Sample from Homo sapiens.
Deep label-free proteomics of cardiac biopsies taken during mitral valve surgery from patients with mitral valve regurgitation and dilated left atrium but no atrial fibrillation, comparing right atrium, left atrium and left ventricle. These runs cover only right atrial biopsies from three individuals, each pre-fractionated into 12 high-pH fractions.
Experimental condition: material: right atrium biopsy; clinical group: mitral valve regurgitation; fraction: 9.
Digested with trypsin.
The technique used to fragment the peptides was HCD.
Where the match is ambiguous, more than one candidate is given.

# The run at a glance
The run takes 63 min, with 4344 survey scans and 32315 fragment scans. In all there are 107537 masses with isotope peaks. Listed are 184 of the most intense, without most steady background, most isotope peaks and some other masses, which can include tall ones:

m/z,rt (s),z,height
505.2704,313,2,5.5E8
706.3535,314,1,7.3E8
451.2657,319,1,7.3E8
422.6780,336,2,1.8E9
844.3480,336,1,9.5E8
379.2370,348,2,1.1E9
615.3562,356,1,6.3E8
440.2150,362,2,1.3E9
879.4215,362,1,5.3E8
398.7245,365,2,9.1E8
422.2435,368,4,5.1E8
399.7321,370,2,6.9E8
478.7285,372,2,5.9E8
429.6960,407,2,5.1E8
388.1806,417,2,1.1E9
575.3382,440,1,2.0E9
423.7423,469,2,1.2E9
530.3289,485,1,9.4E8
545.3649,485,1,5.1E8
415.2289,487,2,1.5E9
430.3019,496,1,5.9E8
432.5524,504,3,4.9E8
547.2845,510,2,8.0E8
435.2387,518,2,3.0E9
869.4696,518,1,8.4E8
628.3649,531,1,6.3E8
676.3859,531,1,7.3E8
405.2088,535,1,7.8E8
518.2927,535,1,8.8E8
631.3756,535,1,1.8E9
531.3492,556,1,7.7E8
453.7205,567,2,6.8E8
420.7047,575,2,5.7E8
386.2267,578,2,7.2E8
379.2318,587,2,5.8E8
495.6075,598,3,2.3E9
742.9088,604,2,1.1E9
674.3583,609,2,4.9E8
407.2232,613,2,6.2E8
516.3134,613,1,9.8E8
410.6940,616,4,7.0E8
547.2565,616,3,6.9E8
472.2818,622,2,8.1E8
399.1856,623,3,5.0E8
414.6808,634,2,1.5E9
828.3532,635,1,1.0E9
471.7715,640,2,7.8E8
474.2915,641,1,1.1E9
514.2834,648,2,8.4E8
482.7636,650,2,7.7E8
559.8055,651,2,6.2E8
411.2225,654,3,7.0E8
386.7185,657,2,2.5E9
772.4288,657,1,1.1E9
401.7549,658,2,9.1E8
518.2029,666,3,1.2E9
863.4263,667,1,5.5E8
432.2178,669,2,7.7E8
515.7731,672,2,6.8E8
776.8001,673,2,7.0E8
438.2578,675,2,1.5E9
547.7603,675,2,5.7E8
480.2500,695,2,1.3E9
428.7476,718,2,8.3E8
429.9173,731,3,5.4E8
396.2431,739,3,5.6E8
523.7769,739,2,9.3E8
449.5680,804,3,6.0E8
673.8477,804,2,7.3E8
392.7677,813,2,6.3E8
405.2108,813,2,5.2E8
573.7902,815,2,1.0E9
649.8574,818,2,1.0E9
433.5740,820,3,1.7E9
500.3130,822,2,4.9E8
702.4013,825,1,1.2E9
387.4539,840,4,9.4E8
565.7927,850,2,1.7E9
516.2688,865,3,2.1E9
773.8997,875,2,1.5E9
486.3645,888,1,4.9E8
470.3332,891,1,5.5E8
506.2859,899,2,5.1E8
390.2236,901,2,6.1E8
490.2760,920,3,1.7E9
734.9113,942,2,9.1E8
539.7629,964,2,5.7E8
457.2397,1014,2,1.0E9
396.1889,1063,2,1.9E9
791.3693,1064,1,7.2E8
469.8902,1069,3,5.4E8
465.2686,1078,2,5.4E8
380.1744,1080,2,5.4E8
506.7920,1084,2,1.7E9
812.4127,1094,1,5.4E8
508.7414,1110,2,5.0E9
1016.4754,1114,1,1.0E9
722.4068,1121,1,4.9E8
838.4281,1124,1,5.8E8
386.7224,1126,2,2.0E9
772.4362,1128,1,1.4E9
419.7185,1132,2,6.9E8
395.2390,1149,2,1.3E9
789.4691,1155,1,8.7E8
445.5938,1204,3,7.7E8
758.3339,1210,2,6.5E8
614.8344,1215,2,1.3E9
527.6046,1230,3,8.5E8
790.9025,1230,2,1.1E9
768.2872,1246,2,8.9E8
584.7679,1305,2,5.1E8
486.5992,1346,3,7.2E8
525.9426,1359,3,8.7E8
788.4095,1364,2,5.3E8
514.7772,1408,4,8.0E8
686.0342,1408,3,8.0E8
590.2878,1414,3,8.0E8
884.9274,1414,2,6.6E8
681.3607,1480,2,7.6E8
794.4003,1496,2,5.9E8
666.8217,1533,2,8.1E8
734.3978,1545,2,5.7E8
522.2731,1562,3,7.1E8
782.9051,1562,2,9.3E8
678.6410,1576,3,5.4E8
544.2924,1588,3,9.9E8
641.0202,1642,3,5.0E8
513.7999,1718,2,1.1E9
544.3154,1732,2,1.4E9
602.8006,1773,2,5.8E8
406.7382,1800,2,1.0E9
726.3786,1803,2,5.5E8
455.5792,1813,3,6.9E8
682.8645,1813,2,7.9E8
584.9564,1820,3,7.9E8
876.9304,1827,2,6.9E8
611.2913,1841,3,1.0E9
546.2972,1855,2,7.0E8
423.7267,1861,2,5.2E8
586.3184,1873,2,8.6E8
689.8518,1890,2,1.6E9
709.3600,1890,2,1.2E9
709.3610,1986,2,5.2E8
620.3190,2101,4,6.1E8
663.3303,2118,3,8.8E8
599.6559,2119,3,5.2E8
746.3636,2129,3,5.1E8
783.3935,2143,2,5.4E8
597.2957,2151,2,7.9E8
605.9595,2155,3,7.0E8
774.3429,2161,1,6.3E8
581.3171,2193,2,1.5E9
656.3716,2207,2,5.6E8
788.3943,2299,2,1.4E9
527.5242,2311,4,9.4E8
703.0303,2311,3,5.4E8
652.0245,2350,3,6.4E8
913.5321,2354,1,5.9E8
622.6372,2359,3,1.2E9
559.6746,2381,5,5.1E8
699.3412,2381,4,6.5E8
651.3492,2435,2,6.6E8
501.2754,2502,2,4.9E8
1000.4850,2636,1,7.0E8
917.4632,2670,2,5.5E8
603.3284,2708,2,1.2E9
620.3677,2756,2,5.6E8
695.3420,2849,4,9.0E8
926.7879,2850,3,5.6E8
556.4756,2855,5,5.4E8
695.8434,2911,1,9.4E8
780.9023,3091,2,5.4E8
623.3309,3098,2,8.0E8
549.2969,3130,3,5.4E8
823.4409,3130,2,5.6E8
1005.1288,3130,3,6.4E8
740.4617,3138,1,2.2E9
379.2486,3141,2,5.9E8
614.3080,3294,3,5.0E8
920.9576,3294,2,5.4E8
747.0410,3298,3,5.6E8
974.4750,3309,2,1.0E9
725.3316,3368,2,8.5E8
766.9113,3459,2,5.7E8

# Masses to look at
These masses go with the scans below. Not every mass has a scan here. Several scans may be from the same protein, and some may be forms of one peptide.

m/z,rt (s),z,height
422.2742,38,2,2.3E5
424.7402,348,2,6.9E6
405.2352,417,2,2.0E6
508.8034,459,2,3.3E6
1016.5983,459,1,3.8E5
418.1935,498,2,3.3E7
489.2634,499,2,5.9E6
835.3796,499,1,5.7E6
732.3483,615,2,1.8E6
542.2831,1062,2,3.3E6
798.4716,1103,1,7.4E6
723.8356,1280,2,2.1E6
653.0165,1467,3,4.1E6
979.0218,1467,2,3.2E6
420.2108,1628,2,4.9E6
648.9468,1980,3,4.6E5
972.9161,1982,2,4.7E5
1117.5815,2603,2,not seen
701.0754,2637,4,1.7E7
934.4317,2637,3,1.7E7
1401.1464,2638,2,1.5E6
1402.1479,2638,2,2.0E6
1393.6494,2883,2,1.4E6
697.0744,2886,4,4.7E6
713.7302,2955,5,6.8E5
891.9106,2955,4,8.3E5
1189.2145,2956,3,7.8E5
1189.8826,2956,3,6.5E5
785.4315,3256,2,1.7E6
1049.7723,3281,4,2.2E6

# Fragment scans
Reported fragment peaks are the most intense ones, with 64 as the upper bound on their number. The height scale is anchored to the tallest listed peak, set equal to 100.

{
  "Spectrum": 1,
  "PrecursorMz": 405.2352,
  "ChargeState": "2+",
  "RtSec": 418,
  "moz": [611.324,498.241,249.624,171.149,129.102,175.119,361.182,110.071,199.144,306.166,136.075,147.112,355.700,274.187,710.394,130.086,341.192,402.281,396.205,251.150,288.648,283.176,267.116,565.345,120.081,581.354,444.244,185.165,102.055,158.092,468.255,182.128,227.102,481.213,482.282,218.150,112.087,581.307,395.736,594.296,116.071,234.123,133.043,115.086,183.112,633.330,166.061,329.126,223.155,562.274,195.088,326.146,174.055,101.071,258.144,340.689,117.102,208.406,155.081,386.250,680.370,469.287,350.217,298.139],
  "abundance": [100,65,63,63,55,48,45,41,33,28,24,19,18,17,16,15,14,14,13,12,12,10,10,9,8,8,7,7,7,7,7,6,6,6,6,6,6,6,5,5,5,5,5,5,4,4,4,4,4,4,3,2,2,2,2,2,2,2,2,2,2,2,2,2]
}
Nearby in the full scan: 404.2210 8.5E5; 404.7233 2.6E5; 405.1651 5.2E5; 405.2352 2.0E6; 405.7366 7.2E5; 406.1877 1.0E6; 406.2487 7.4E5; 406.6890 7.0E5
Ranked matches:
1) VVLHGER (high)
From: Deoxyribonuclease-1-like 1 (DNASE1L1, P49184)
Ion assignments:
102.055: E immonium
110.071: H immonium
112.087: R-NH3 immonium
158.092: y1-NH3
171.149: a2
175.119: y1
195.088: int HG
199.144: b2
223.155: int LH-CO
249.624: y4^2+
251.150: int LH
306.166: y5^2+
350.217: int VLH
355.700: y6^2+
361.182: y3
481.213: y4-NH3
498.241: y4
594.296: y5-NH3
611.324: y5
710.394: y6

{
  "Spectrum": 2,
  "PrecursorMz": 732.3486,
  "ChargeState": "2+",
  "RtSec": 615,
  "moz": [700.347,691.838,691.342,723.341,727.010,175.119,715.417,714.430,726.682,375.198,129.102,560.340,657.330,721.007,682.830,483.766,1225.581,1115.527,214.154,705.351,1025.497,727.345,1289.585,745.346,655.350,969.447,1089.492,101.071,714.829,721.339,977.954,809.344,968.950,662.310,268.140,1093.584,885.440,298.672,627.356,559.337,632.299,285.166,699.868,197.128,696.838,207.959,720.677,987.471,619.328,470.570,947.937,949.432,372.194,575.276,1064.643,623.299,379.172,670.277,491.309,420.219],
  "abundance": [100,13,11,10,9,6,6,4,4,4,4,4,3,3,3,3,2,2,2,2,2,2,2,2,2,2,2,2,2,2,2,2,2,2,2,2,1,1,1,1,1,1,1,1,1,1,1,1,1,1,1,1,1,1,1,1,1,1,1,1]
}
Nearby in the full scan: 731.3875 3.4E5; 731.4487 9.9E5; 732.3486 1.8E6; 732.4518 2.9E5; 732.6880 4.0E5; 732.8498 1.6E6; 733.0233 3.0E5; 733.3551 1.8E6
Ranked matches:
1) QRQLEM(+15.99)SAEAER (fairly high)
From: Plectin (PLEC, Q15149)
Ion assignments:
101.071: a1
175.119: y1
268.140: b2-NH3
285.166: b2
375.198: y3
575.276: y5
627.356: a5
655.350: b5
662.310: y6
700.347: parent-CH4SO^2+
723.341: parent-H2O^2+
745.346: y7-CH4SO
809.344: y7
987.471: y9-CH4SO
1025.497: b9-CH4SO
1089.492: b9
1115.527: y10-CH4SO
1225.581: b11-CH4SO
1289.585: b11

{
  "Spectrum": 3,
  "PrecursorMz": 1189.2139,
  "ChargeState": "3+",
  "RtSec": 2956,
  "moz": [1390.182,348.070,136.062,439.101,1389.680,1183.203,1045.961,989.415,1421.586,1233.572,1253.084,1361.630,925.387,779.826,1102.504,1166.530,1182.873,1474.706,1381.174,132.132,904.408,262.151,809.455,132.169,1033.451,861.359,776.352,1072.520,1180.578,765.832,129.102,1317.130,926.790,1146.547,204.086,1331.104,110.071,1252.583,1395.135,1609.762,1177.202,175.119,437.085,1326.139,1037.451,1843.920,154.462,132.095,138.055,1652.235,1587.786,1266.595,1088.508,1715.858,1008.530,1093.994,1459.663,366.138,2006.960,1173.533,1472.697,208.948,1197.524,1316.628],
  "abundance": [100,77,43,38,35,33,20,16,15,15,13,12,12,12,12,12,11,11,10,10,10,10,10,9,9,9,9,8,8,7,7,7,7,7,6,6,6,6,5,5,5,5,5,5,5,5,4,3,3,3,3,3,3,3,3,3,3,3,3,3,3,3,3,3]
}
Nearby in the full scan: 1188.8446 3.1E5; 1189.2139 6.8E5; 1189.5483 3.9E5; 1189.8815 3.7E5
Ranked matches:
1) LMAEREYGSC(+57.02)SHHYQQLLQSLEQGAQEESR picked at isotope +1 (high)
From: Plectin (PLEC, Q15149)
Ion assignments:
110.071: H immonium
175.119: y1
262.151: y2
776.352: y7
779.826: b13^2+
861.359: b14^2+
904.408: y8
925.387: b15^2+
989.415: b16^2+
1033.451: y9
1037.451: b17-NH3^2+
1045.961: b17^2+
1072.520: y18^2+
1093.994: b18-NH3^2+
1102.504: b18^2+
1146.547: y10
1166.530: b19^2+
1182.873: parent-H2O^3+
1183.203: parent-NH3^3+
1233.572: y11
1266.595: b21^2+
1331.104: b22^2+
1361.630: y12
1395.135: b23^2+
1421.586: b12
1474.706: y13
1587.786: y14
1652.235: b28^2+
1715.858: y15
1843.920: y16
2006.960: y17

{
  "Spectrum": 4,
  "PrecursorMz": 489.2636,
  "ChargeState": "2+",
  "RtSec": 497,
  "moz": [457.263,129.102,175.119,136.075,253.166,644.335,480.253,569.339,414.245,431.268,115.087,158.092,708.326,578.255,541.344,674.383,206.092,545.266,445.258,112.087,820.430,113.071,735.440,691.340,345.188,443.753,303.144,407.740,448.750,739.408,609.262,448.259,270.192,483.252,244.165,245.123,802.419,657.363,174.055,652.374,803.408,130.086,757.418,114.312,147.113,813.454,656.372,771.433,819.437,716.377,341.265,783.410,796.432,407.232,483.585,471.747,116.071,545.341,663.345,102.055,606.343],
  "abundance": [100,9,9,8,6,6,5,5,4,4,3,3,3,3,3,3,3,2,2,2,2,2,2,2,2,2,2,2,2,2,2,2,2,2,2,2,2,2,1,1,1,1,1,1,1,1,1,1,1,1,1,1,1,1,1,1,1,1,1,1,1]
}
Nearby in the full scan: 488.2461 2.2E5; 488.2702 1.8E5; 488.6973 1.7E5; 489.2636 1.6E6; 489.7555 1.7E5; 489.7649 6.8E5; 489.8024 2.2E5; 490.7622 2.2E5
Ranked matches:
1) LRVAEM(+15.99)SR (high)
From: Plectin (PLEC, Q15149)
Ion assignments:
102.055: E immonium
112.087: R-NH3 immonium
158.092: y1-NH3
175.119: y1
245.123: y2-NH3
253.166: b2-NH3
270.192: b2
341.265: a3
345.188: y3-CH4SO
457.263: parent-CH4SO^2+
480.253: parent-H2O^2+
541.344: a5
545.266: y5-CH4SO
569.339: b5
609.262: y5
644.335: y6-CH4SO
652.374: b6-CH4SO
708.326: y6
716.377: b6
739.408: b7-CH4SO
803.408: b7

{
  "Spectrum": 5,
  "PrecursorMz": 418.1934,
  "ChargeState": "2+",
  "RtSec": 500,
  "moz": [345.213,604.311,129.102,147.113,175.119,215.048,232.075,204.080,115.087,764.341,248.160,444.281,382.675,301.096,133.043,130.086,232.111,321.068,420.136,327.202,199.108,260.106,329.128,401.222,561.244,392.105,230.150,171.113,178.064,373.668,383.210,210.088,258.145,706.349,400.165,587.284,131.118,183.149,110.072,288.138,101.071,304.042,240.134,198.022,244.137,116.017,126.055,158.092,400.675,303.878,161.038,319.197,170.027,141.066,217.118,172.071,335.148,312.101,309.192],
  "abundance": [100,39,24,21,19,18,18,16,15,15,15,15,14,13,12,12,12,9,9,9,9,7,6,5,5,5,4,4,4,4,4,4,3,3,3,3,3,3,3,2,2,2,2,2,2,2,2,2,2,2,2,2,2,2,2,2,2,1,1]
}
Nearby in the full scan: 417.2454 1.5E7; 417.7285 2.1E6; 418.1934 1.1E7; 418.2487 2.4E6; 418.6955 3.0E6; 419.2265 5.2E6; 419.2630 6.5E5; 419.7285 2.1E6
Ranked matches:
1) AC(+57.02)C(+57.02)VPTK (high)
From: Bone morphogenetic protein 10 (BMP10, O95393) (or a close relative)
Ion assignments:
129.102: y1-H2O
130.086: y1-NH3
133.043: C(cam) immonium
147.113: y1
171.113: int PT-CO
199.108: int PT
204.080: a2
230.150: y2-H2O
232.075: b2
232.111: int C(+57.02)V-CO
248.160: y2
260.106: int C(+57.02)V
321.068: int C(+57.02)C(+57.02)
327.202: y3-H2O
345.213: y3
373.668: y6-H2O^2+
382.675: y6^2+
392.105: b3
420.136: int C(+57.02)C(+57.02)V
444.281: y4
587.284: y5-NH3
604.311: y5
764.341: y6

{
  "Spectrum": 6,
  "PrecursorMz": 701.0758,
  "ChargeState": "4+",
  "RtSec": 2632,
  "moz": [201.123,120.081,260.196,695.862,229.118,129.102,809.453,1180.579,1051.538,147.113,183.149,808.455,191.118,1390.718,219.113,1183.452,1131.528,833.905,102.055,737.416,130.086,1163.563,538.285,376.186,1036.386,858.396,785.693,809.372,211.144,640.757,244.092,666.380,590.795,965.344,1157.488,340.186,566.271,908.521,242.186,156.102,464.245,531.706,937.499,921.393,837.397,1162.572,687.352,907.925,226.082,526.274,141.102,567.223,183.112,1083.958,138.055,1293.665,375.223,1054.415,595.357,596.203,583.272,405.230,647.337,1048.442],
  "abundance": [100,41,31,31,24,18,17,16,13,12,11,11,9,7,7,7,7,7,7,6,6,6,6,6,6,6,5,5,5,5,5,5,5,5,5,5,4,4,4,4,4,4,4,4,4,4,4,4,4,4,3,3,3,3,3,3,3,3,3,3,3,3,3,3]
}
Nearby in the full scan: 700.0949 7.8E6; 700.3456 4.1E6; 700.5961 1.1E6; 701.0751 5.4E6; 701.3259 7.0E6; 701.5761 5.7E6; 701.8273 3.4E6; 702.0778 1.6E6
Ranked matches:
1) DIFAM(+15.99)DDKSENEPIENEAAKYDLK (high)
From: Succinate--CoA ligase [GDP-forming] subunit beta, mitochondrial (SUCLG2, Q96I99)
Ion assignments:
102.055: E immonium
120.081: F immonium
129.102: y1-H2O
130.086: y1-NH3
147.113: y1
183.149: int PI-CO
191.118: int FA-CO
201.123: a2
211.144: int PI
219.113: int FA
226.082: int EN-H2O
229.118: b2
242.186: y2-H2O
244.092: int EN
260.196: y2
340.186: int EPI
375.223: y3
376.186: b3
464.245: y12^3+
526.274: y9^2+
538.285: y4
583.272: int PIENE
590.795: y10^2+
647.337: y11^2+
666.380: y5
687.352: y12-NH3^2+
695.862: y12^2+
737.416: y6
785.693: y20^3+
808.455: y7
809.372: y21^3+
858.396: y22^3+
937.499: y8
1051.538: y9
1162.572: y10-H2O
1163.563: y10-NH3
1180.579: y10
1293.665: y11
1390.718: y12

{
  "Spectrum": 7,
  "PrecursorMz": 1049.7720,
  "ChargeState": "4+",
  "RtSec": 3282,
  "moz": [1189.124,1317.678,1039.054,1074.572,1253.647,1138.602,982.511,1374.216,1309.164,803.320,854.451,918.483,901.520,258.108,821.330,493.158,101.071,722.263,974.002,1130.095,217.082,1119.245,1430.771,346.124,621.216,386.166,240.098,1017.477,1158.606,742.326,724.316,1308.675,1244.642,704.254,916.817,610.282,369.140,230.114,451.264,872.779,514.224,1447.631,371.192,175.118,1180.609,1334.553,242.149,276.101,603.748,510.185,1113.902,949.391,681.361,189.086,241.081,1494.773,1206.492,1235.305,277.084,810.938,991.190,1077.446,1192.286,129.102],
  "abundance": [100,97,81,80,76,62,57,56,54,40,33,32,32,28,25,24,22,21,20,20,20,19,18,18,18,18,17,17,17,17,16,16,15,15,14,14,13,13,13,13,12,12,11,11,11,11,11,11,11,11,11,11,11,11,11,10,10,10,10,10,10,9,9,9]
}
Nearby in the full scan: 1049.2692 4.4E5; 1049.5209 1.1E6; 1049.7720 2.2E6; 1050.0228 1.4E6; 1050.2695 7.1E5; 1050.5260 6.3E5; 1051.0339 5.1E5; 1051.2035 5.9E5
Ranked matches:
1) SEEM(+15.99)QTVQQEQLLQETQALQQSFLSEKDSLLQRER picked at isotope +2 (high)
From: Plectin (PLEC, Q15149)
Ion assignments:
101.071: Q immonium
175.118: y1
189.086: a2
217.082: b2
230.114: int QT
240.098: int QE-H2O
242.149: int QL
258.108: int QE
276.101: int M(+15.99)Q
277.084: int EM(+15.99)
346.124: b3
371.192: int EQL
386.166: int QQE
451.264: y7^2+
493.158: b4
514.224: int QQEQ
621.216: b5
704.254: b6-H2O
722.263: b6
803.320: b7-H2O
810.938: y13^2+
821.330: b7
854.451: y14^2+
901.520: y7
918.483: y15^2+
949.391: b8
974.002: y16-NH3^2+
982.511: y16^2+
1039.054: y17^2+
1074.572: y18^2+
1077.446: b9
1130.095: y19-NH3^2+
1138.602: y19^2+
1180.609: y20-NH3^2+
1189.124: y20^2+
1206.492: b10
1244.642: y21-H2O^2+
1253.647: y21^2+
1308.675: y22-H2O^2+
1309.164: y22-NH3^2+
1317.678: y22^2+
1334.553: b11
1374.216: y23^2+
1430.771: y24^2+
1447.631: b12

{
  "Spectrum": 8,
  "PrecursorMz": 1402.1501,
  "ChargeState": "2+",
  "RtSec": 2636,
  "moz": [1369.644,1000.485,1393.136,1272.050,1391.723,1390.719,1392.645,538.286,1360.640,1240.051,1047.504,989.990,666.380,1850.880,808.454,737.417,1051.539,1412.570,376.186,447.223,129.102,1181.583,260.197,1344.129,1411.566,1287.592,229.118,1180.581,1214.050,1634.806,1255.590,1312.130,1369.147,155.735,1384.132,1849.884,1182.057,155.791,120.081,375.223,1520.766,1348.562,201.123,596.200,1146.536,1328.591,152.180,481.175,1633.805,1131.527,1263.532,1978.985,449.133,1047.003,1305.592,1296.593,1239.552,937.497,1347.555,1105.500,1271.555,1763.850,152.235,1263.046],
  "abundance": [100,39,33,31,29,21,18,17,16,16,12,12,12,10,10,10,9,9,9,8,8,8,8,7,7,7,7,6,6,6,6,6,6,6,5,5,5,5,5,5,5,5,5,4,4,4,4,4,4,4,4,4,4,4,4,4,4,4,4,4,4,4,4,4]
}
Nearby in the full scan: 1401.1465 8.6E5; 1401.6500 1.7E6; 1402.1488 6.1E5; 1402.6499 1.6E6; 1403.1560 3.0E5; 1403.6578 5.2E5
Ranked matches:
1) DIFAM(+15.99)DDKSENEPIENEAAKYDLK picked at isotope +2 (fairly high)
2) DIFAM(+15.99)DDKSEN(+0.98)EPIENEAAKYDLK picked at isotope +1 (very low)
From: Succinate--CoA ligase [GDP-forming] subunit beta, mitochondrial (SUCLG2, Q96I99)
Ion assignments, assuming the first:
120.081: F immonium
129.102: y1-H2O
201.123: a2
229.118: b2
260.197: y2
375.223: y3
376.186: b3
447.223: b4
449.133: int AM(+15.99)DD
481.175: int FAM(+15.99)D
538.286: y4
666.380: y5
737.417: y6
808.454: y7
937.497: y8
1047.003: y18^2+
1047.504: y18^2+ 13C
1051.539: y9
1180.581: y10
1181.583: y10 13C
1263.046: b22-NH3^2+
1271.555: b22^2+
1272.050: b22^2+ 13C
1369.147: parent-CH4SO^2+
1369.644: parent-CH4SO^2+ 13C
1390.719: y12
1391.723: y12 13C
1411.566: b12
1412.570: b12 13C
1633.805: y14
1634.806: y14 13C
1849.884: y16
1850.880: y16 13C

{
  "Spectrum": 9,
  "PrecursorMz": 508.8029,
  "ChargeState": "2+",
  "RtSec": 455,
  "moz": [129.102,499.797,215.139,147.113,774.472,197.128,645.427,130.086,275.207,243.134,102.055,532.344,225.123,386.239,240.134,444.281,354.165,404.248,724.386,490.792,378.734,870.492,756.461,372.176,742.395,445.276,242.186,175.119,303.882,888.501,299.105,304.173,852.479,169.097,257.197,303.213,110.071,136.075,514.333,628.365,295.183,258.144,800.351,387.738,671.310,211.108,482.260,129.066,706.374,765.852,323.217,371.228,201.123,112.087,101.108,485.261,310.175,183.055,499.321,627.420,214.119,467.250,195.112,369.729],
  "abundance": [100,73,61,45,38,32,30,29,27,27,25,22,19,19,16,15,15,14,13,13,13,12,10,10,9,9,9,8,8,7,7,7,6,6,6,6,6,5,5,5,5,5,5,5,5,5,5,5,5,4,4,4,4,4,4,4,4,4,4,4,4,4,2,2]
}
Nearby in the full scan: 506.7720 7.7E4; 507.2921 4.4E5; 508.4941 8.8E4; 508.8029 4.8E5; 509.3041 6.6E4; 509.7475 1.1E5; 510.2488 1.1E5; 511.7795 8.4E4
Ranked matches:
1) ELELKEKK (high)
From: Plectin (PLEC, Q15149)
Ion assignments:
101.108: K immonium
102.055: a1
129.102: y1-H2O
130.086: y1-NH3
147.113: y1
215.139: a2
225.123: b2-H2O
240.134: int KE-H2O
242.186: int LK
243.134: b2
257.197: y2-H2O
258.144: int KE
275.207: y2
323.217: y5^2+
354.165: b3-H2O
371.228: int ELK
372.176: b3
378.734: y6-H2O^2+
386.239: y3-H2O
387.738: y6^2+
404.248: y3
444.281: y7^2+
467.250: b4-H2O
485.261: b4
499.321: int LKEK
499.797: parent-H2O^2+
514.333: y4-H2O
532.344: y4
627.420: y5-H2O
645.427: y5
724.386: b6-H2O
742.395: b6
756.461: y6-H2O
774.472: y6
852.479: b7-H2O
870.492: b7

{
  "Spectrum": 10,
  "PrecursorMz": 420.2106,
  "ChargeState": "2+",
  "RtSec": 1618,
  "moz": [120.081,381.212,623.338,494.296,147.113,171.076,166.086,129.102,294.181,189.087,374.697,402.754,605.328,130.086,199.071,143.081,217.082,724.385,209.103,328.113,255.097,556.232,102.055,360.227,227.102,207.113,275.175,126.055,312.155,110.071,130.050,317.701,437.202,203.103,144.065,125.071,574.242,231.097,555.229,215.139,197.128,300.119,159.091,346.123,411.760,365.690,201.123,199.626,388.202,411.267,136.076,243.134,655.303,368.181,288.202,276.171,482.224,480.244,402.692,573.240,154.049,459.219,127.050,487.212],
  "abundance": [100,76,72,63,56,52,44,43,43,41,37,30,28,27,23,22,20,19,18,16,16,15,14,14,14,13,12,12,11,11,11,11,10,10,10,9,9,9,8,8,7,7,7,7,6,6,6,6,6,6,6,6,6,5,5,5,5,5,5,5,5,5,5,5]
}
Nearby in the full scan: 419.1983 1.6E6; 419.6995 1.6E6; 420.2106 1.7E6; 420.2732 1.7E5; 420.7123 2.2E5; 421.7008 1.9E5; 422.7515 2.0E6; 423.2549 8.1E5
Ranked matches:
1) DTESLFK (medium)
From: Non-homologous end joining factor IFFO1 (IFFO1, Q0D2I5), if the peptide is right
Ion assignments:
102.055: E immonium
120.081: F immonium
129.102: y1-H2O
130.086: y1-NH3
147.113: y1
189.087: a2
199.071: b2-H2O
201.123: int SL
203.103: int TE-CO
217.082: b2
231.097: int TE
276.171: y2-H2O
294.181: y2
328.113: b3-H2O
346.123: b3
494.296: y4
605.328: y5-H2O
623.338: y5
724.385: y6

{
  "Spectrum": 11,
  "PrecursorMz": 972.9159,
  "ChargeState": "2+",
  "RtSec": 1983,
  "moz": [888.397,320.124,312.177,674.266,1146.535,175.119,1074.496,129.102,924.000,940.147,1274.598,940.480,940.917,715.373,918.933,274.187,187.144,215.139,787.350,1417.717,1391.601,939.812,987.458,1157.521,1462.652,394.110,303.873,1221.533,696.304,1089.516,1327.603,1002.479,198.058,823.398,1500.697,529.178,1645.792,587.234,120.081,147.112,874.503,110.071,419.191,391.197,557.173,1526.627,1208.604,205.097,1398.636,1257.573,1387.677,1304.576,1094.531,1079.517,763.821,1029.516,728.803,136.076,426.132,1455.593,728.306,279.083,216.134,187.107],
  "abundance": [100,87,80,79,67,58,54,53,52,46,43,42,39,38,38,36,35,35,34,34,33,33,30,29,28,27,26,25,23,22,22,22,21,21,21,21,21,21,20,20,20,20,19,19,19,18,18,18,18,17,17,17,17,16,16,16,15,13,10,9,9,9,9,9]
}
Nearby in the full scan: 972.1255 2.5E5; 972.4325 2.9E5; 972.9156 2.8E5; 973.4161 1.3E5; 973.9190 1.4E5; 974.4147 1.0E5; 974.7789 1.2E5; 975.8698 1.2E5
Ranked matches:
1) GFDVASM(+15.99)M(+15.99)SVTLSC(+57.02)DHR (high)
From: Dihydrolipoyllysine-residue acetyltransferase component of pyruvate dehydrogenase complex, mitochondrial (DLAT, P10515)
Ion assignments:
110.071: H immonium
120.081: F immonium
175.119: y1
205.097: b2
312.177: y2
320.124: b3
391.197: a4
419.191: b4
587.234: y4
674.266: y5
696.304: y12-CH4SO^2+
728.306: y12^2+
728.803: y12^2+ 13C
763.821: y13^2+
787.350: y6
888.397: y7
940.917: parent-CH4SO^2+
987.458: y8
1074.496: y9
1221.533: y10
1304.576: y11-CH4SO
1391.601: y12-CH4SO
1455.593: y12
1526.627: y13

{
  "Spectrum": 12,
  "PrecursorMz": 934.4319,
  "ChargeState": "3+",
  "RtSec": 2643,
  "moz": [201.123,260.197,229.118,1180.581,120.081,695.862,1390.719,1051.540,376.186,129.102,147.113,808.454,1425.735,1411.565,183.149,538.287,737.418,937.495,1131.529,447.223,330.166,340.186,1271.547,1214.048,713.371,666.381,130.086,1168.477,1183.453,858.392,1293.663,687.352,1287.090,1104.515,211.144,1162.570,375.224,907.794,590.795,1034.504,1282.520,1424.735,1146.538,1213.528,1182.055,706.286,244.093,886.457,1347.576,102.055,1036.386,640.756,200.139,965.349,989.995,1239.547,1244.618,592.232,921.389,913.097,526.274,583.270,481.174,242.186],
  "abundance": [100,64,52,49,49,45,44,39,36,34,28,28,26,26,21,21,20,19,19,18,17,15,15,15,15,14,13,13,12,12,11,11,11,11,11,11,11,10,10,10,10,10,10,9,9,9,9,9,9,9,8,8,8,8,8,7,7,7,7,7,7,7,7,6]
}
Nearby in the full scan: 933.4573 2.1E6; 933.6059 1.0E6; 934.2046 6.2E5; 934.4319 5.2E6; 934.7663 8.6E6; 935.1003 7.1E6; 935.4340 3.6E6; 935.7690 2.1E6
The same neutral mass as scan 6, at another charge and at about the same time. Recurring here: scan 6's y9, y9^2+, y10, y10^2+, y11, y12, y12^2+ and y22^3+.
Ranked matches:
1) DIFAM(+15.99)DDKSENEPIENEAAKYDLK (high)
From: Succinate--CoA ligase [GDP-forming] subunit beta, mitochondrial (SUCLG2, Q96I99)
Ion assignments:
102.055: E immonium
120.081: F immonium
129.102: y1-H2O
130.086: y1-NH3
147.113: y1
183.149: int PI-CO
200.139: int AK
201.123: a2
211.144: int PI
229.118: b2
242.186: y2-H2O
244.093: int EN
260.197: y2
340.186: int EPI
375.224: y3
376.186: b3
447.223: b4
481.174: int FAM(+15.99)D
526.274: y9^2+
538.287: y4
583.270: int PIENE
590.795: y10^2+
666.381: y5
687.352: y12-NH3^2+
695.862: y12^2+
706.286: b12^2+
737.418: y6
808.454: y7
858.392: y22^3+
913.097: parent-CH4SO^3+
937.495: y8
1034.504: y9-NH3
1051.540: y9
1104.515: y19^2+
1162.570: y10-H2O
1168.477: b10
1180.581: y10
1271.547: b22^2+
1282.520: b11
1287.090: y22^2+
1293.663: y11
1347.576: b12-CH4SO
1390.719: y12
1411.565: b12

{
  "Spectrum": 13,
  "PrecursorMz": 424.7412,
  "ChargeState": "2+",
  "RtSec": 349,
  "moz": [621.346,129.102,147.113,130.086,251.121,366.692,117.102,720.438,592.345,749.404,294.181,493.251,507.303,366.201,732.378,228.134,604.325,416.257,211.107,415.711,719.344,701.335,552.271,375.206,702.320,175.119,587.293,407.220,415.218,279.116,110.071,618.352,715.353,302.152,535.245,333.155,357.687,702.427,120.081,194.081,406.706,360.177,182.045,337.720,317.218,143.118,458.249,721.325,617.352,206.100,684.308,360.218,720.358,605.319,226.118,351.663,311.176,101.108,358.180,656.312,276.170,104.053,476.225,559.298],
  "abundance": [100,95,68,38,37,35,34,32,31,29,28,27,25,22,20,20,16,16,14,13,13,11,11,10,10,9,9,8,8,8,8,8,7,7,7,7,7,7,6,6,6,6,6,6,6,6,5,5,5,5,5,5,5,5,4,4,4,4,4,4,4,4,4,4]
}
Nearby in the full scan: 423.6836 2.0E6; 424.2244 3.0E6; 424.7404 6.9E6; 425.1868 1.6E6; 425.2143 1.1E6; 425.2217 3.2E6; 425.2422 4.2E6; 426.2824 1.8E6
Ranked matches:
1) VQNGFRK (fairly high)
From: Collagen alpha-1(XVIII) chain (COL18A1, P39060)
Ion assignments:
101.108: K immonium
120.081: F immonium
129.102: y1-H2O
130.086: y1-NH3
147.113: y1
211.107: b2-NH3
228.134: b2
311.176: y5^2+
366.692: y6-NH3^2+
375.206: y6^2+
507.303: y4
604.325: y5-NH3
621.346: y5
732.378: y6-NH3
749.404: y6

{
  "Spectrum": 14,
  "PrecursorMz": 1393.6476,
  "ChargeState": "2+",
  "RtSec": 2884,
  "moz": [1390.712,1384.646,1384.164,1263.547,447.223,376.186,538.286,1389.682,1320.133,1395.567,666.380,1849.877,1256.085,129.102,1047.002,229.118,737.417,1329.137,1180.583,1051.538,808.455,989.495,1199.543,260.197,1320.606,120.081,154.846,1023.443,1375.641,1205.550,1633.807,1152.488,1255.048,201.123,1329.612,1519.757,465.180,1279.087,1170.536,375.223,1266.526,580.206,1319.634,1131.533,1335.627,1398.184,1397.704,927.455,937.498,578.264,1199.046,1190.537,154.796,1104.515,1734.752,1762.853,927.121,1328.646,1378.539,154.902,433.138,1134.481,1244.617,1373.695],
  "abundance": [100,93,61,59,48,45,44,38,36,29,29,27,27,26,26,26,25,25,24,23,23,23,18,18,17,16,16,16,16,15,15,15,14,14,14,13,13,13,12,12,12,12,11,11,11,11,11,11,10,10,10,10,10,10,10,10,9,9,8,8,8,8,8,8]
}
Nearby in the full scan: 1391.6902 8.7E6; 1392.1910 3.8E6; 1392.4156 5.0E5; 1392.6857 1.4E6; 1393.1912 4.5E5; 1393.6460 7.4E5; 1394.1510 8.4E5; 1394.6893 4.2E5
Ranked matches:
1) DIFAMDDKSENEPIENEAAKYDLK picked at isotope +1 (high)
From: Succinate--CoA ligase [GDP-forming] subunit beta, mitochondrial (SUCLG2, Q96I99)
Ion assignments:
120.081: F immonium
129.102: y1-H2O
201.123: a2
229.118: b2
260.197: y2
375.223: y3
376.186: b3
433.138: int AMDD
447.223: b4
465.180: int FAMD
538.286: y4
578.264: b5
666.380: y5
737.417: y6
808.455: y7
937.498: y8
989.495: y17^2+
1023.443: b9
1047.002: y18^2+
1051.538: y9
1104.515: y19^2+
1134.481: b10-H2O
1152.488: b10
1180.583: y10
1205.550: y21^2+
1255.048: b22-NH3^2+
1263.547: b22^2+
1266.526: b11
1279.087: y22^2+
1335.627: y23^2+
1373.695: y12-NH3
1378.539: b12-NH3
1390.712: y12
1395.567: b12
1519.757: y13
1633.807: y14
1734.752: b15
1762.853: y15
1849.877: y16

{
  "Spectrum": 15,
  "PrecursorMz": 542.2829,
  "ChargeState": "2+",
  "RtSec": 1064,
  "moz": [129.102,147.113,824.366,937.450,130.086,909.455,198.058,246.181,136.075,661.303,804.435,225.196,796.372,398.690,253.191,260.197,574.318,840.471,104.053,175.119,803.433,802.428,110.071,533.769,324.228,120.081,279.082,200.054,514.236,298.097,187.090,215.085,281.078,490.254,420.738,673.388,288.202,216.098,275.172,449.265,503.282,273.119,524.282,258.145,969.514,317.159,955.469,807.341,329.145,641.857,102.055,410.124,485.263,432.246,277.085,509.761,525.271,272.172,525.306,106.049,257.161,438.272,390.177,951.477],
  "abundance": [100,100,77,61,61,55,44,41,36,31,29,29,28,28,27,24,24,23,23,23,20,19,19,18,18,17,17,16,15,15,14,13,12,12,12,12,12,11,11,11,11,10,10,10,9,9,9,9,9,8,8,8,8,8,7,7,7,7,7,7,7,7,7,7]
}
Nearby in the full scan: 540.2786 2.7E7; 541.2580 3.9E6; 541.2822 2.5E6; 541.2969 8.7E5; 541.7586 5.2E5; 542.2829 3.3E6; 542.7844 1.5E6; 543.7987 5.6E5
Ranked matches:
1) NENRFYLK (high)
From: Lysosome-associated membrane glycoprotein 2 (LAMP2, P13473)
Ion assignments:
102.055: E immonium
120.081: F immonium
129.102: y1-H2O
130.086: y1-NH3
136.075: Y immonium
147.113: y1
216.098: a2
260.197: y2
420.738: y6^2+
485.263: y7^2+
514.236: b4
533.769: parent-NH3^2+
661.303: b5
796.372: a6
807.341: b6-NH3
824.366: b6
840.471: y6
909.455: a7
937.450: b7
969.514: y7
Apparently also in the isolation window: MM(+15.99)EVAAADVK (2+, m/z 540.76): y2 246.181, b2 279.082, y4 432.246, y5 503.282, y6 574.318, y7 673.388, y8 802.428

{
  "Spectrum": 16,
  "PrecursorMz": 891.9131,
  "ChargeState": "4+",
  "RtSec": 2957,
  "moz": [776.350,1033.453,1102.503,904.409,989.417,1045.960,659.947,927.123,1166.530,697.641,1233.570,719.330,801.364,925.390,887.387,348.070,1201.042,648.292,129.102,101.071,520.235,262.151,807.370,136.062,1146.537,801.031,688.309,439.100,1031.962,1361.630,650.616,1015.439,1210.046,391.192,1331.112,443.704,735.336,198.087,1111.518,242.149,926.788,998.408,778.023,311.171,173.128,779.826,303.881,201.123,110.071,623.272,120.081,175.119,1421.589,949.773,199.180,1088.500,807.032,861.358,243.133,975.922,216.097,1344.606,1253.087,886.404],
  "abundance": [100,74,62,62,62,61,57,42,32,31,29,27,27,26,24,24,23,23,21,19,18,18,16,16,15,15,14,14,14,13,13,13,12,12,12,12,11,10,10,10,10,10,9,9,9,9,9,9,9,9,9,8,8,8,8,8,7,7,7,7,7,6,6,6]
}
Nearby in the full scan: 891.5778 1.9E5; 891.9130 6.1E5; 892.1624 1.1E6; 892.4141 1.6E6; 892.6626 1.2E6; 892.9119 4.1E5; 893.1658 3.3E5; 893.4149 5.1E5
Ranked matches:
1) LMAEREYGSC(+57.02)SHHYQQLLQSLEQGAQEESR (high)
From: Plectin (PLEC, Q15149)
Ion assignments:
101.071: Q immonium
110.071: H immonium
173.128: int SL-CO
175.119: y1
198.087: int QS-H2O
201.123: int SL
216.097: int QS
242.149: int QL
243.133: int LE
262.151: y2
391.192: y3
443.704: y8-H2O^2+
520.235: y4
648.292: y5
659.947: b16^3+
697.641: b17^3+
719.330: y6
735.336: b18^3+
776.350: y7
778.023: b19^3+
779.826: b13^2+
807.032: b20^3+
807.370: b20^3+ 13C
861.358: b14^2+
886.404: y8-H2O
887.387: y8-NH3
904.409: y8
925.390: b15^2+
989.417: b16^2+
1015.439: y9-H2O
1033.453: y9
1045.960: b17^2+
1102.503: b18^2+
1146.537: y10
1166.530: b19^2+
1201.042: b20-H2O^2+
1210.046: b20^2+
1233.570: y11
1331.112: b22^2+
1344.606: y12-NH3
1361.630: y12
1421.589: b12

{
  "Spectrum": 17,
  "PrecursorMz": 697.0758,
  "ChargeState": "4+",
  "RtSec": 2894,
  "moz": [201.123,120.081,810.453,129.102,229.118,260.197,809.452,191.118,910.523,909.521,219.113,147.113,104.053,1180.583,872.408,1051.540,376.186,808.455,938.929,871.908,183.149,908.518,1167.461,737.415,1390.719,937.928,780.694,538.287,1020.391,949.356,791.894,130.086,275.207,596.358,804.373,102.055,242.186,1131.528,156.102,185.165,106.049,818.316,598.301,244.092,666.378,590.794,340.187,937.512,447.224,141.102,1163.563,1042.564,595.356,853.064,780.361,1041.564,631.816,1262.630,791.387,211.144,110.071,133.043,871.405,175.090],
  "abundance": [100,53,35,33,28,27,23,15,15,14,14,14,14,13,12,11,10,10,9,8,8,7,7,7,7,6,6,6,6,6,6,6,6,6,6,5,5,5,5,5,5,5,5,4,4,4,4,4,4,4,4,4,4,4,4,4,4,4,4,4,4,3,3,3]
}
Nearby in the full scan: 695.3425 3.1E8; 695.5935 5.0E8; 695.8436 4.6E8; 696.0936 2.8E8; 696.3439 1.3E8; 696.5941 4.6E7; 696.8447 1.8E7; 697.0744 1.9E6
Compared with scan 12, the neutral mass is about 16.00 Da lighter. Recurring here: that scan's y4, y5, y6, y7, y9, y10, y10^2+ and y12. Moved by the same mass, divided by the ion's charge: that scan's y22^3+ to 853.064.
Ranked matches:
1) DIFAMDDKSENEPIENEAAKYDLK (high)
From: Succinate--CoA ligase [GDP-forming] subunit beta, mitochondrial (SUCLG2, Q96I99)
Ion assignments:
102.055: E immonium
104.053: M immonium
120.081: F immonium
129.102: y1-H2O
130.086: y1-NH3
147.113: y1
183.149: int PI-CO
191.118: int FA-CO
201.123: a2
211.144: int PI
219.113: int FA
229.118: b2
242.186: y2-H2O
244.092: int EN
260.197: y2
340.187: int EPI
376.186: b3
447.224: b4
538.287: y4
590.794: y10^2+
666.378: y5
737.415: y6
780.361: y20^3+
780.694: y20^3+ 13C
808.455: y7
853.064: y22^3+
1051.540: y9
1163.563: y10-NH3
1180.583: y10
1390.719: y12

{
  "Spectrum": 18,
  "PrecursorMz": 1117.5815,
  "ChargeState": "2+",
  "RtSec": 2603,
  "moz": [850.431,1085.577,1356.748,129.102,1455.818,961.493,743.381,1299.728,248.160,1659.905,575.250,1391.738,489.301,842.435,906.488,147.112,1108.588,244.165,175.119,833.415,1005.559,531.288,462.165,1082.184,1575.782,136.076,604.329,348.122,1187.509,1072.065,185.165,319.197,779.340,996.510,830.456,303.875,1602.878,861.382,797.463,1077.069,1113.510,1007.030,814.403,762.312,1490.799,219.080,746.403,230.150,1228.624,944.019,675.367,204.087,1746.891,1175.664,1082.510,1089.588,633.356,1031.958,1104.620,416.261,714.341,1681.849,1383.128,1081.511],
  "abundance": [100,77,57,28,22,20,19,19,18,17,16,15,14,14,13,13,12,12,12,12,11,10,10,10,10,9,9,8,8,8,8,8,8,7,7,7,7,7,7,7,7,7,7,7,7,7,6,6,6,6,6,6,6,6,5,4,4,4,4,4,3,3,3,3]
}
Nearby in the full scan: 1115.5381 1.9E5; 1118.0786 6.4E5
Ranked matches:
1) M(+15.99)AENLGFVGPLKSQAADQITK (high)
From: Succinate--CoA ligase [GDP-forming] subunit beta, mitochondrial (SUCLG2, Q96I99)
Ion assignments:
129.102: y1-H2O
147.112: y1
219.080: b2
230.150: y2-H2O
248.160: y2
348.122: b3
462.165: b4
489.301: y4
575.250: b5
604.329: y5
675.367: y6
746.403: y7
762.312: b7-NH3
779.340: b7
814.403: b8-CH4SO
830.456: y16^2+
861.382: b8-NH3
944.019: y18^2+
961.493: y9
1085.577: parent-CH4SO^2+
1089.588: y10
1299.728: y12
1356.748: y13
1455.818: y14
1602.878: y15
1659.905: y16
1681.849: b17-CH4SO

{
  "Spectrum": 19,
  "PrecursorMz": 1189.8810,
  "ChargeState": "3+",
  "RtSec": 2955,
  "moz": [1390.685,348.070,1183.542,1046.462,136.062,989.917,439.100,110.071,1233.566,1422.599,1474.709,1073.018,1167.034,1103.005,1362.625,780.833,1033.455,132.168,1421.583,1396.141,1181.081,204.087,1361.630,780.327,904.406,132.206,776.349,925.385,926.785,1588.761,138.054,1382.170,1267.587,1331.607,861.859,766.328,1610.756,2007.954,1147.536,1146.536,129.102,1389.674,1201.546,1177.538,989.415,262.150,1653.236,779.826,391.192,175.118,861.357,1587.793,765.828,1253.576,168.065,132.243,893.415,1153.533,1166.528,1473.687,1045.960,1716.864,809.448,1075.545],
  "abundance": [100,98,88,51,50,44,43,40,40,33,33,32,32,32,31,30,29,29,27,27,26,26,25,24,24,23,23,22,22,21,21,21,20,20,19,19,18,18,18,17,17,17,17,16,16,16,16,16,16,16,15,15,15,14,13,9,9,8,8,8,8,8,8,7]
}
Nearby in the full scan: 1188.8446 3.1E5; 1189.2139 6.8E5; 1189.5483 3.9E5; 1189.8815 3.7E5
Ranked matches:
1) LMAEREYGSC(+57.02)SHHYQQLLQSLEQGAQEESR picked at isotope +3 (medium)
2) LMAEREYGSC(+57.02)SHHYQQ(+0.98)LLQSLEQGAQEESR picked at isotope +2 (very low)
From: Plectin (PLEC, Q15149)
Ion assignments, assuming the first:
110.071: H immonium
175.118: y1
262.150: y2
391.192: y3
776.349: y7
779.826: b13^2+
780.327: b13^2+ 13C
780.833: b13^2+ 13C2
861.357: b14^2+
861.859: b14^2+ 13C
893.415: b7
904.406: y8
925.385: b15^2+
989.415: b16^2+
989.917: b16^2+ 13C
1033.455: y9
1045.960: b17^2+
1046.462: b17^2+ 13C
1146.536: y10
1147.536: y10 13C
1166.528: b19^2+
1167.034: b19^2+ 13C
1233.566: y11
1361.630: y12
1362.625: y12 13C
1421.583: b12
1422.599: b12 13C
1474.709: y13
1587.793: y14

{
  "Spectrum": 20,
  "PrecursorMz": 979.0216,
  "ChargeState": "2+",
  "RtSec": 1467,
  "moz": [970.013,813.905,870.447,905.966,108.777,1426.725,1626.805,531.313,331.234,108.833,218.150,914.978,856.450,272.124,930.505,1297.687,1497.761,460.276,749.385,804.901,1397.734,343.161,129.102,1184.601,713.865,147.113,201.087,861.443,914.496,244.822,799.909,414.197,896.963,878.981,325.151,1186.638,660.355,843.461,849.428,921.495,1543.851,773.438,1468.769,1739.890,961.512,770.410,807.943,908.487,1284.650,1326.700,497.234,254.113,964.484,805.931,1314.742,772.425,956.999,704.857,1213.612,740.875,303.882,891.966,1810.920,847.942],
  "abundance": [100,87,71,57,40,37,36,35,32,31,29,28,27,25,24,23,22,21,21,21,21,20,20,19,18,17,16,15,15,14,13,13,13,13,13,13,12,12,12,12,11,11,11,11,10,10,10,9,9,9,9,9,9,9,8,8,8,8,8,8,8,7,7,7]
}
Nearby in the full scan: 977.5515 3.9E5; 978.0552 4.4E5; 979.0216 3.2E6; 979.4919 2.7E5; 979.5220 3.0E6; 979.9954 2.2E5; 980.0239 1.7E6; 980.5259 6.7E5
Ranked matches:
1) EAAAATQKRQELEAELAK (high)
From: Plectin (PLEC, Q15149)
Ion assignments:
129.102: y1-H2O
147.113: y1
201.087: b2
218.150: y2
254.113: b3-H2O
272.124: b3
325.151: b4-H2O
331.234: y3
343.161: b4
414.197: b5
460.276: y4
497.234: b6-H2O
531.313: y5
660.355: y6
704.857: b13-H2O^2+
713.865: b13^2+
740.875: b14-NH3^2+
749.385: b14^2+
772.425: y13^2+
773.438: y7
804.901: b15-H2O^2+
807.943: y14^2+
813.905: b15^2+
843.461: y15^2+
861.443: b16-H2O^2+
870.447: b16^2+
878.981: y16^2+
896.963: b17-H2O^2+
905.966: b17^2+
914.496: y17^2+
970.013: parent-H2O^2+
1184.601: b11
1186.638: y10
1297.687: b12
1314.742: y11
1426.725: b13
1497.761: b14
1543.851: y13
1626.805: b15
1739.890: b16
1810.920: b17

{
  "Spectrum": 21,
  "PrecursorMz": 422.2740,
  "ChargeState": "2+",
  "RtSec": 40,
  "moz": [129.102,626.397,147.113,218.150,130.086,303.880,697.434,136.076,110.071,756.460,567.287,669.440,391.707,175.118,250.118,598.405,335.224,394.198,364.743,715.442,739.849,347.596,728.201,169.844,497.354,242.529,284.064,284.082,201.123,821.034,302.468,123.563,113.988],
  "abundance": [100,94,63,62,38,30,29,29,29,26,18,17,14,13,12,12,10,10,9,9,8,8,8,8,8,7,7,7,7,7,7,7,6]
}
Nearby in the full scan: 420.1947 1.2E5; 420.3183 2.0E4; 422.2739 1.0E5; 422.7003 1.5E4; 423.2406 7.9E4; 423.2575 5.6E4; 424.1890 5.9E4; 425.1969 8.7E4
Ranked matches:
1) KRVLEAK (medium)
From: Glycine--tRNA ligase (GARS1, P41250), if the peptide is right
Ion assignments:
129.102: y1-H2O
130.086: y1-NH3
147.113: y1
201.123: y2-NH3
218.150: y2
497.354: b4
598.405: a5
626.397: b5
669.440: a6
697.434: b6
715.442: y6

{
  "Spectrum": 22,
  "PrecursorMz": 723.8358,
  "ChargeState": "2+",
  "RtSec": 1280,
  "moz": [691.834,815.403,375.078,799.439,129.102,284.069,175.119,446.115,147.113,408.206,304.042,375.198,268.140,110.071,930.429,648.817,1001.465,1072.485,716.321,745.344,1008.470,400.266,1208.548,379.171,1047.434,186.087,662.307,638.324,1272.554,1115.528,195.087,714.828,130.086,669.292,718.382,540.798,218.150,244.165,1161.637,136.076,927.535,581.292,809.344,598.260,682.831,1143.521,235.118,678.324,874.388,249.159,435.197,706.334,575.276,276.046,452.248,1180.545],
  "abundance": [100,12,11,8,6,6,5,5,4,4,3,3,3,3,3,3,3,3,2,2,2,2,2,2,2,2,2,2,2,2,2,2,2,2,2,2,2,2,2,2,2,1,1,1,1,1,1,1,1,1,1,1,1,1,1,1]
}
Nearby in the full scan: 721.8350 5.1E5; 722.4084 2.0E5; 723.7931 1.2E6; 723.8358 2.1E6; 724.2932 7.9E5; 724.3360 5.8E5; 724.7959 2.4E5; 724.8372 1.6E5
Against scan 2, this peptide measures about 17.03 Da lighter. Recurring here: that scan's y1, y3, y5, y6 and y7. Moved by the same mass: that scan's b2 to 268.140, b5 to 638.324, b11 to 1272.554.
Ranked matches:
1) (-17.03)-QRQLEM(+15.99)SAEAER (fairly high)
From: Plectin (PLEC, Q15149)
Ion assignments:
175.119: y1
268.140: b2
375.198: y3
379.171: b3-NH3
575.276: y5
638.324: b5
662.307: y6
691.834: parent-CH4SO^2+
714.828: parent-H2O^2+
745.344: y7-CH4SO
809.344: y7
874.388: y8-CH4SO
1008.470: b9-CH4SO
1115.528: y10-CH4SO
1143.521: b10
1208.548: b11-CH4SO
1272.554: b11

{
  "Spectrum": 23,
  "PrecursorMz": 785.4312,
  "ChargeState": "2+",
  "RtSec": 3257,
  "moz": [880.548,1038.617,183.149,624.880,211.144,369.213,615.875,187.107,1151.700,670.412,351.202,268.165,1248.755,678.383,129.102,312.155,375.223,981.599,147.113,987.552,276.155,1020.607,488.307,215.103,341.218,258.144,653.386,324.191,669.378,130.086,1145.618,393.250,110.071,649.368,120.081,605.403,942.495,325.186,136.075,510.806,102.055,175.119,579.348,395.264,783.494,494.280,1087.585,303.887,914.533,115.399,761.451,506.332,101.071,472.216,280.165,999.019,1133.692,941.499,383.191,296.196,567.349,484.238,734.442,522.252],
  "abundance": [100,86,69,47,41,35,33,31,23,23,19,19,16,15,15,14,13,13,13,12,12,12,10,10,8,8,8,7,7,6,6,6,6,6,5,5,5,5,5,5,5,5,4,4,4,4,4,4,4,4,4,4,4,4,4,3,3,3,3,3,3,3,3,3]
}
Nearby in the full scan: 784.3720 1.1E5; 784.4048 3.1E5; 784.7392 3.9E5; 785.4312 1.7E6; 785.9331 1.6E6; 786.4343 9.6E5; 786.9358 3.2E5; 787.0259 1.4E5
Ranked matches:
1) DVPLGTP(+15.99)LC(+57.02)IIVEK (medium)
From: Dihydrolipoyllysine-residue acetyltransferase component of pyruvate dehydrogenase complex, mitochondrial (DLAT, P10515), if the peptide is right
Ion assignments:
102.055: E immonium
129.102: y1-H2O
130.086: y1-NH3
147.113: y1
187.107: a2
215.103: b2
258.144: y2-H2O
276.155: y2
312.155: b3
375.223: y3
488.307: y4
494.280: y8^2+
669.378: y12-H2O^2+
678.383: y12^2+
987.552: y8
1145.618: y10

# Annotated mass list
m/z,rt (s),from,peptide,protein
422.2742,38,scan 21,KRVLEAK (uncertain),"GARS1, if the peptide is right"
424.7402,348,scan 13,VQNGFRK,COL18A1
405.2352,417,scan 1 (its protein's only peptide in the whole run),VVLHGER,DNASE1L1 (rests on one peptide)
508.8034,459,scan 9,ELELKEKK,PLEC
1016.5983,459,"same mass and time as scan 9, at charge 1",ELELKEKK,PLEC
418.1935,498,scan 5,AC(+57.02)C(+57.02)VPTK,BMP10 (or a close relative)
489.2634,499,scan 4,LRVAEM(+15.99)SR,PLEC
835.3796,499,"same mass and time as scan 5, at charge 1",AC(+57.02)C(+57.02)VPTK,BMP10 (or a close relative)
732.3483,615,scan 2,QRQLEM(+15.99)SAEAER,PLEC
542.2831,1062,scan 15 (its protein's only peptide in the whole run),NENRFYLK,LAMP2 (rests on one peptide)
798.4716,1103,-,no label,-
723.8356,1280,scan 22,(-17.03)-QRQLEM(+15.99)SAEAER,PLEC
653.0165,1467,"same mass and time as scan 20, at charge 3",EAAAATQKRQELEAELAK,PLEC
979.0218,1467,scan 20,EAAAATQKRQELEAELAK,PLEC
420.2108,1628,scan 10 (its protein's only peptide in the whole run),DTESLFK (uncertain),"IFFO1, if the peptide is right (rests on one peptide)"
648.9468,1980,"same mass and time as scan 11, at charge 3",GFDVASM(+15.99)M(+15.99)SVTLSC(+57.02)DHR,DLAT
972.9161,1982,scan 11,GFDVASM(+15.99)M(+15.99)SVTLSC(+57.02)DHR,DLAT
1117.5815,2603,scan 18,M(+15.99)AENLGFVGPLKSQAADQITK,SUCLG2
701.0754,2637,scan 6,DIFAM(+15.99)DDKSENEPIENEAAKYDLK,SUCLG2
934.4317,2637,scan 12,DIFAM(+15.99)DDKSENEPIENEAAKYDLK,SUCLG2
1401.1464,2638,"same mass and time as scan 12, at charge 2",DIFAM(+15.99)DDKSENEPIENEAAKYDLK,SUCLG2
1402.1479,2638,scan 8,DIFAM(+15.99)DDKSENEPIENEAAKYDLK picked at isotope +2,SUCLG2
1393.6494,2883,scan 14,DIFAMDDKSENEPIENEAAKYDLK picked at isotope +1,SUCLG2
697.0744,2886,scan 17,DIFAMDDKSENEPIENEAAKYDLK,SUCLG2
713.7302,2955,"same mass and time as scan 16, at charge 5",LMAEREYGSC(+57.02)SHHYQQLLQSLEQGAQEESR,PLEC
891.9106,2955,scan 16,LMAEREYGSC(+57.02)SHHYQQLLQSLEQGAQEESR,PLEC
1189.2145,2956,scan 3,LMAEREYGSC(+57.02)SHHYQQLLQSLEQGAQEESR picked at isotope +1,PLEC
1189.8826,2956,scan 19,LMAEREYGSC(+57.02)SHHYQQLLQSLEQGAQEESR picked at isotope +3 (uncertain),PLEC
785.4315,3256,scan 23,DVPLGTP(+15.99)LC(+57.02)IIVEK (uncertain),"DLAT, if the peptide is right"
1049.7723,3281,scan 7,SEEM(+15.99)QTVQQEQLLQETQALQQSFLSEKDSLLQRER picked at isotope +2,PLEC

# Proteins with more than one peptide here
- Scans 2, 3, 4, 7, 9, 16, 19, 20 and 22: 6 peptides of Plectin (PLEC, Q15149). These scans cover residues 801-808, 1089-1118, 1879-1896, 2510-2521, 2524-2531 and 2610-2644 of its 4684 residues.
- Scans 6, 8, 12, 14, 17 and 18: 2 peptides of Succinate--CoA ligase [GDP-forming] subunit beta, mitochondrial (SUCLG2, Q96I99). These scans cover residues 207-227 and 272-295 of its 432 residues.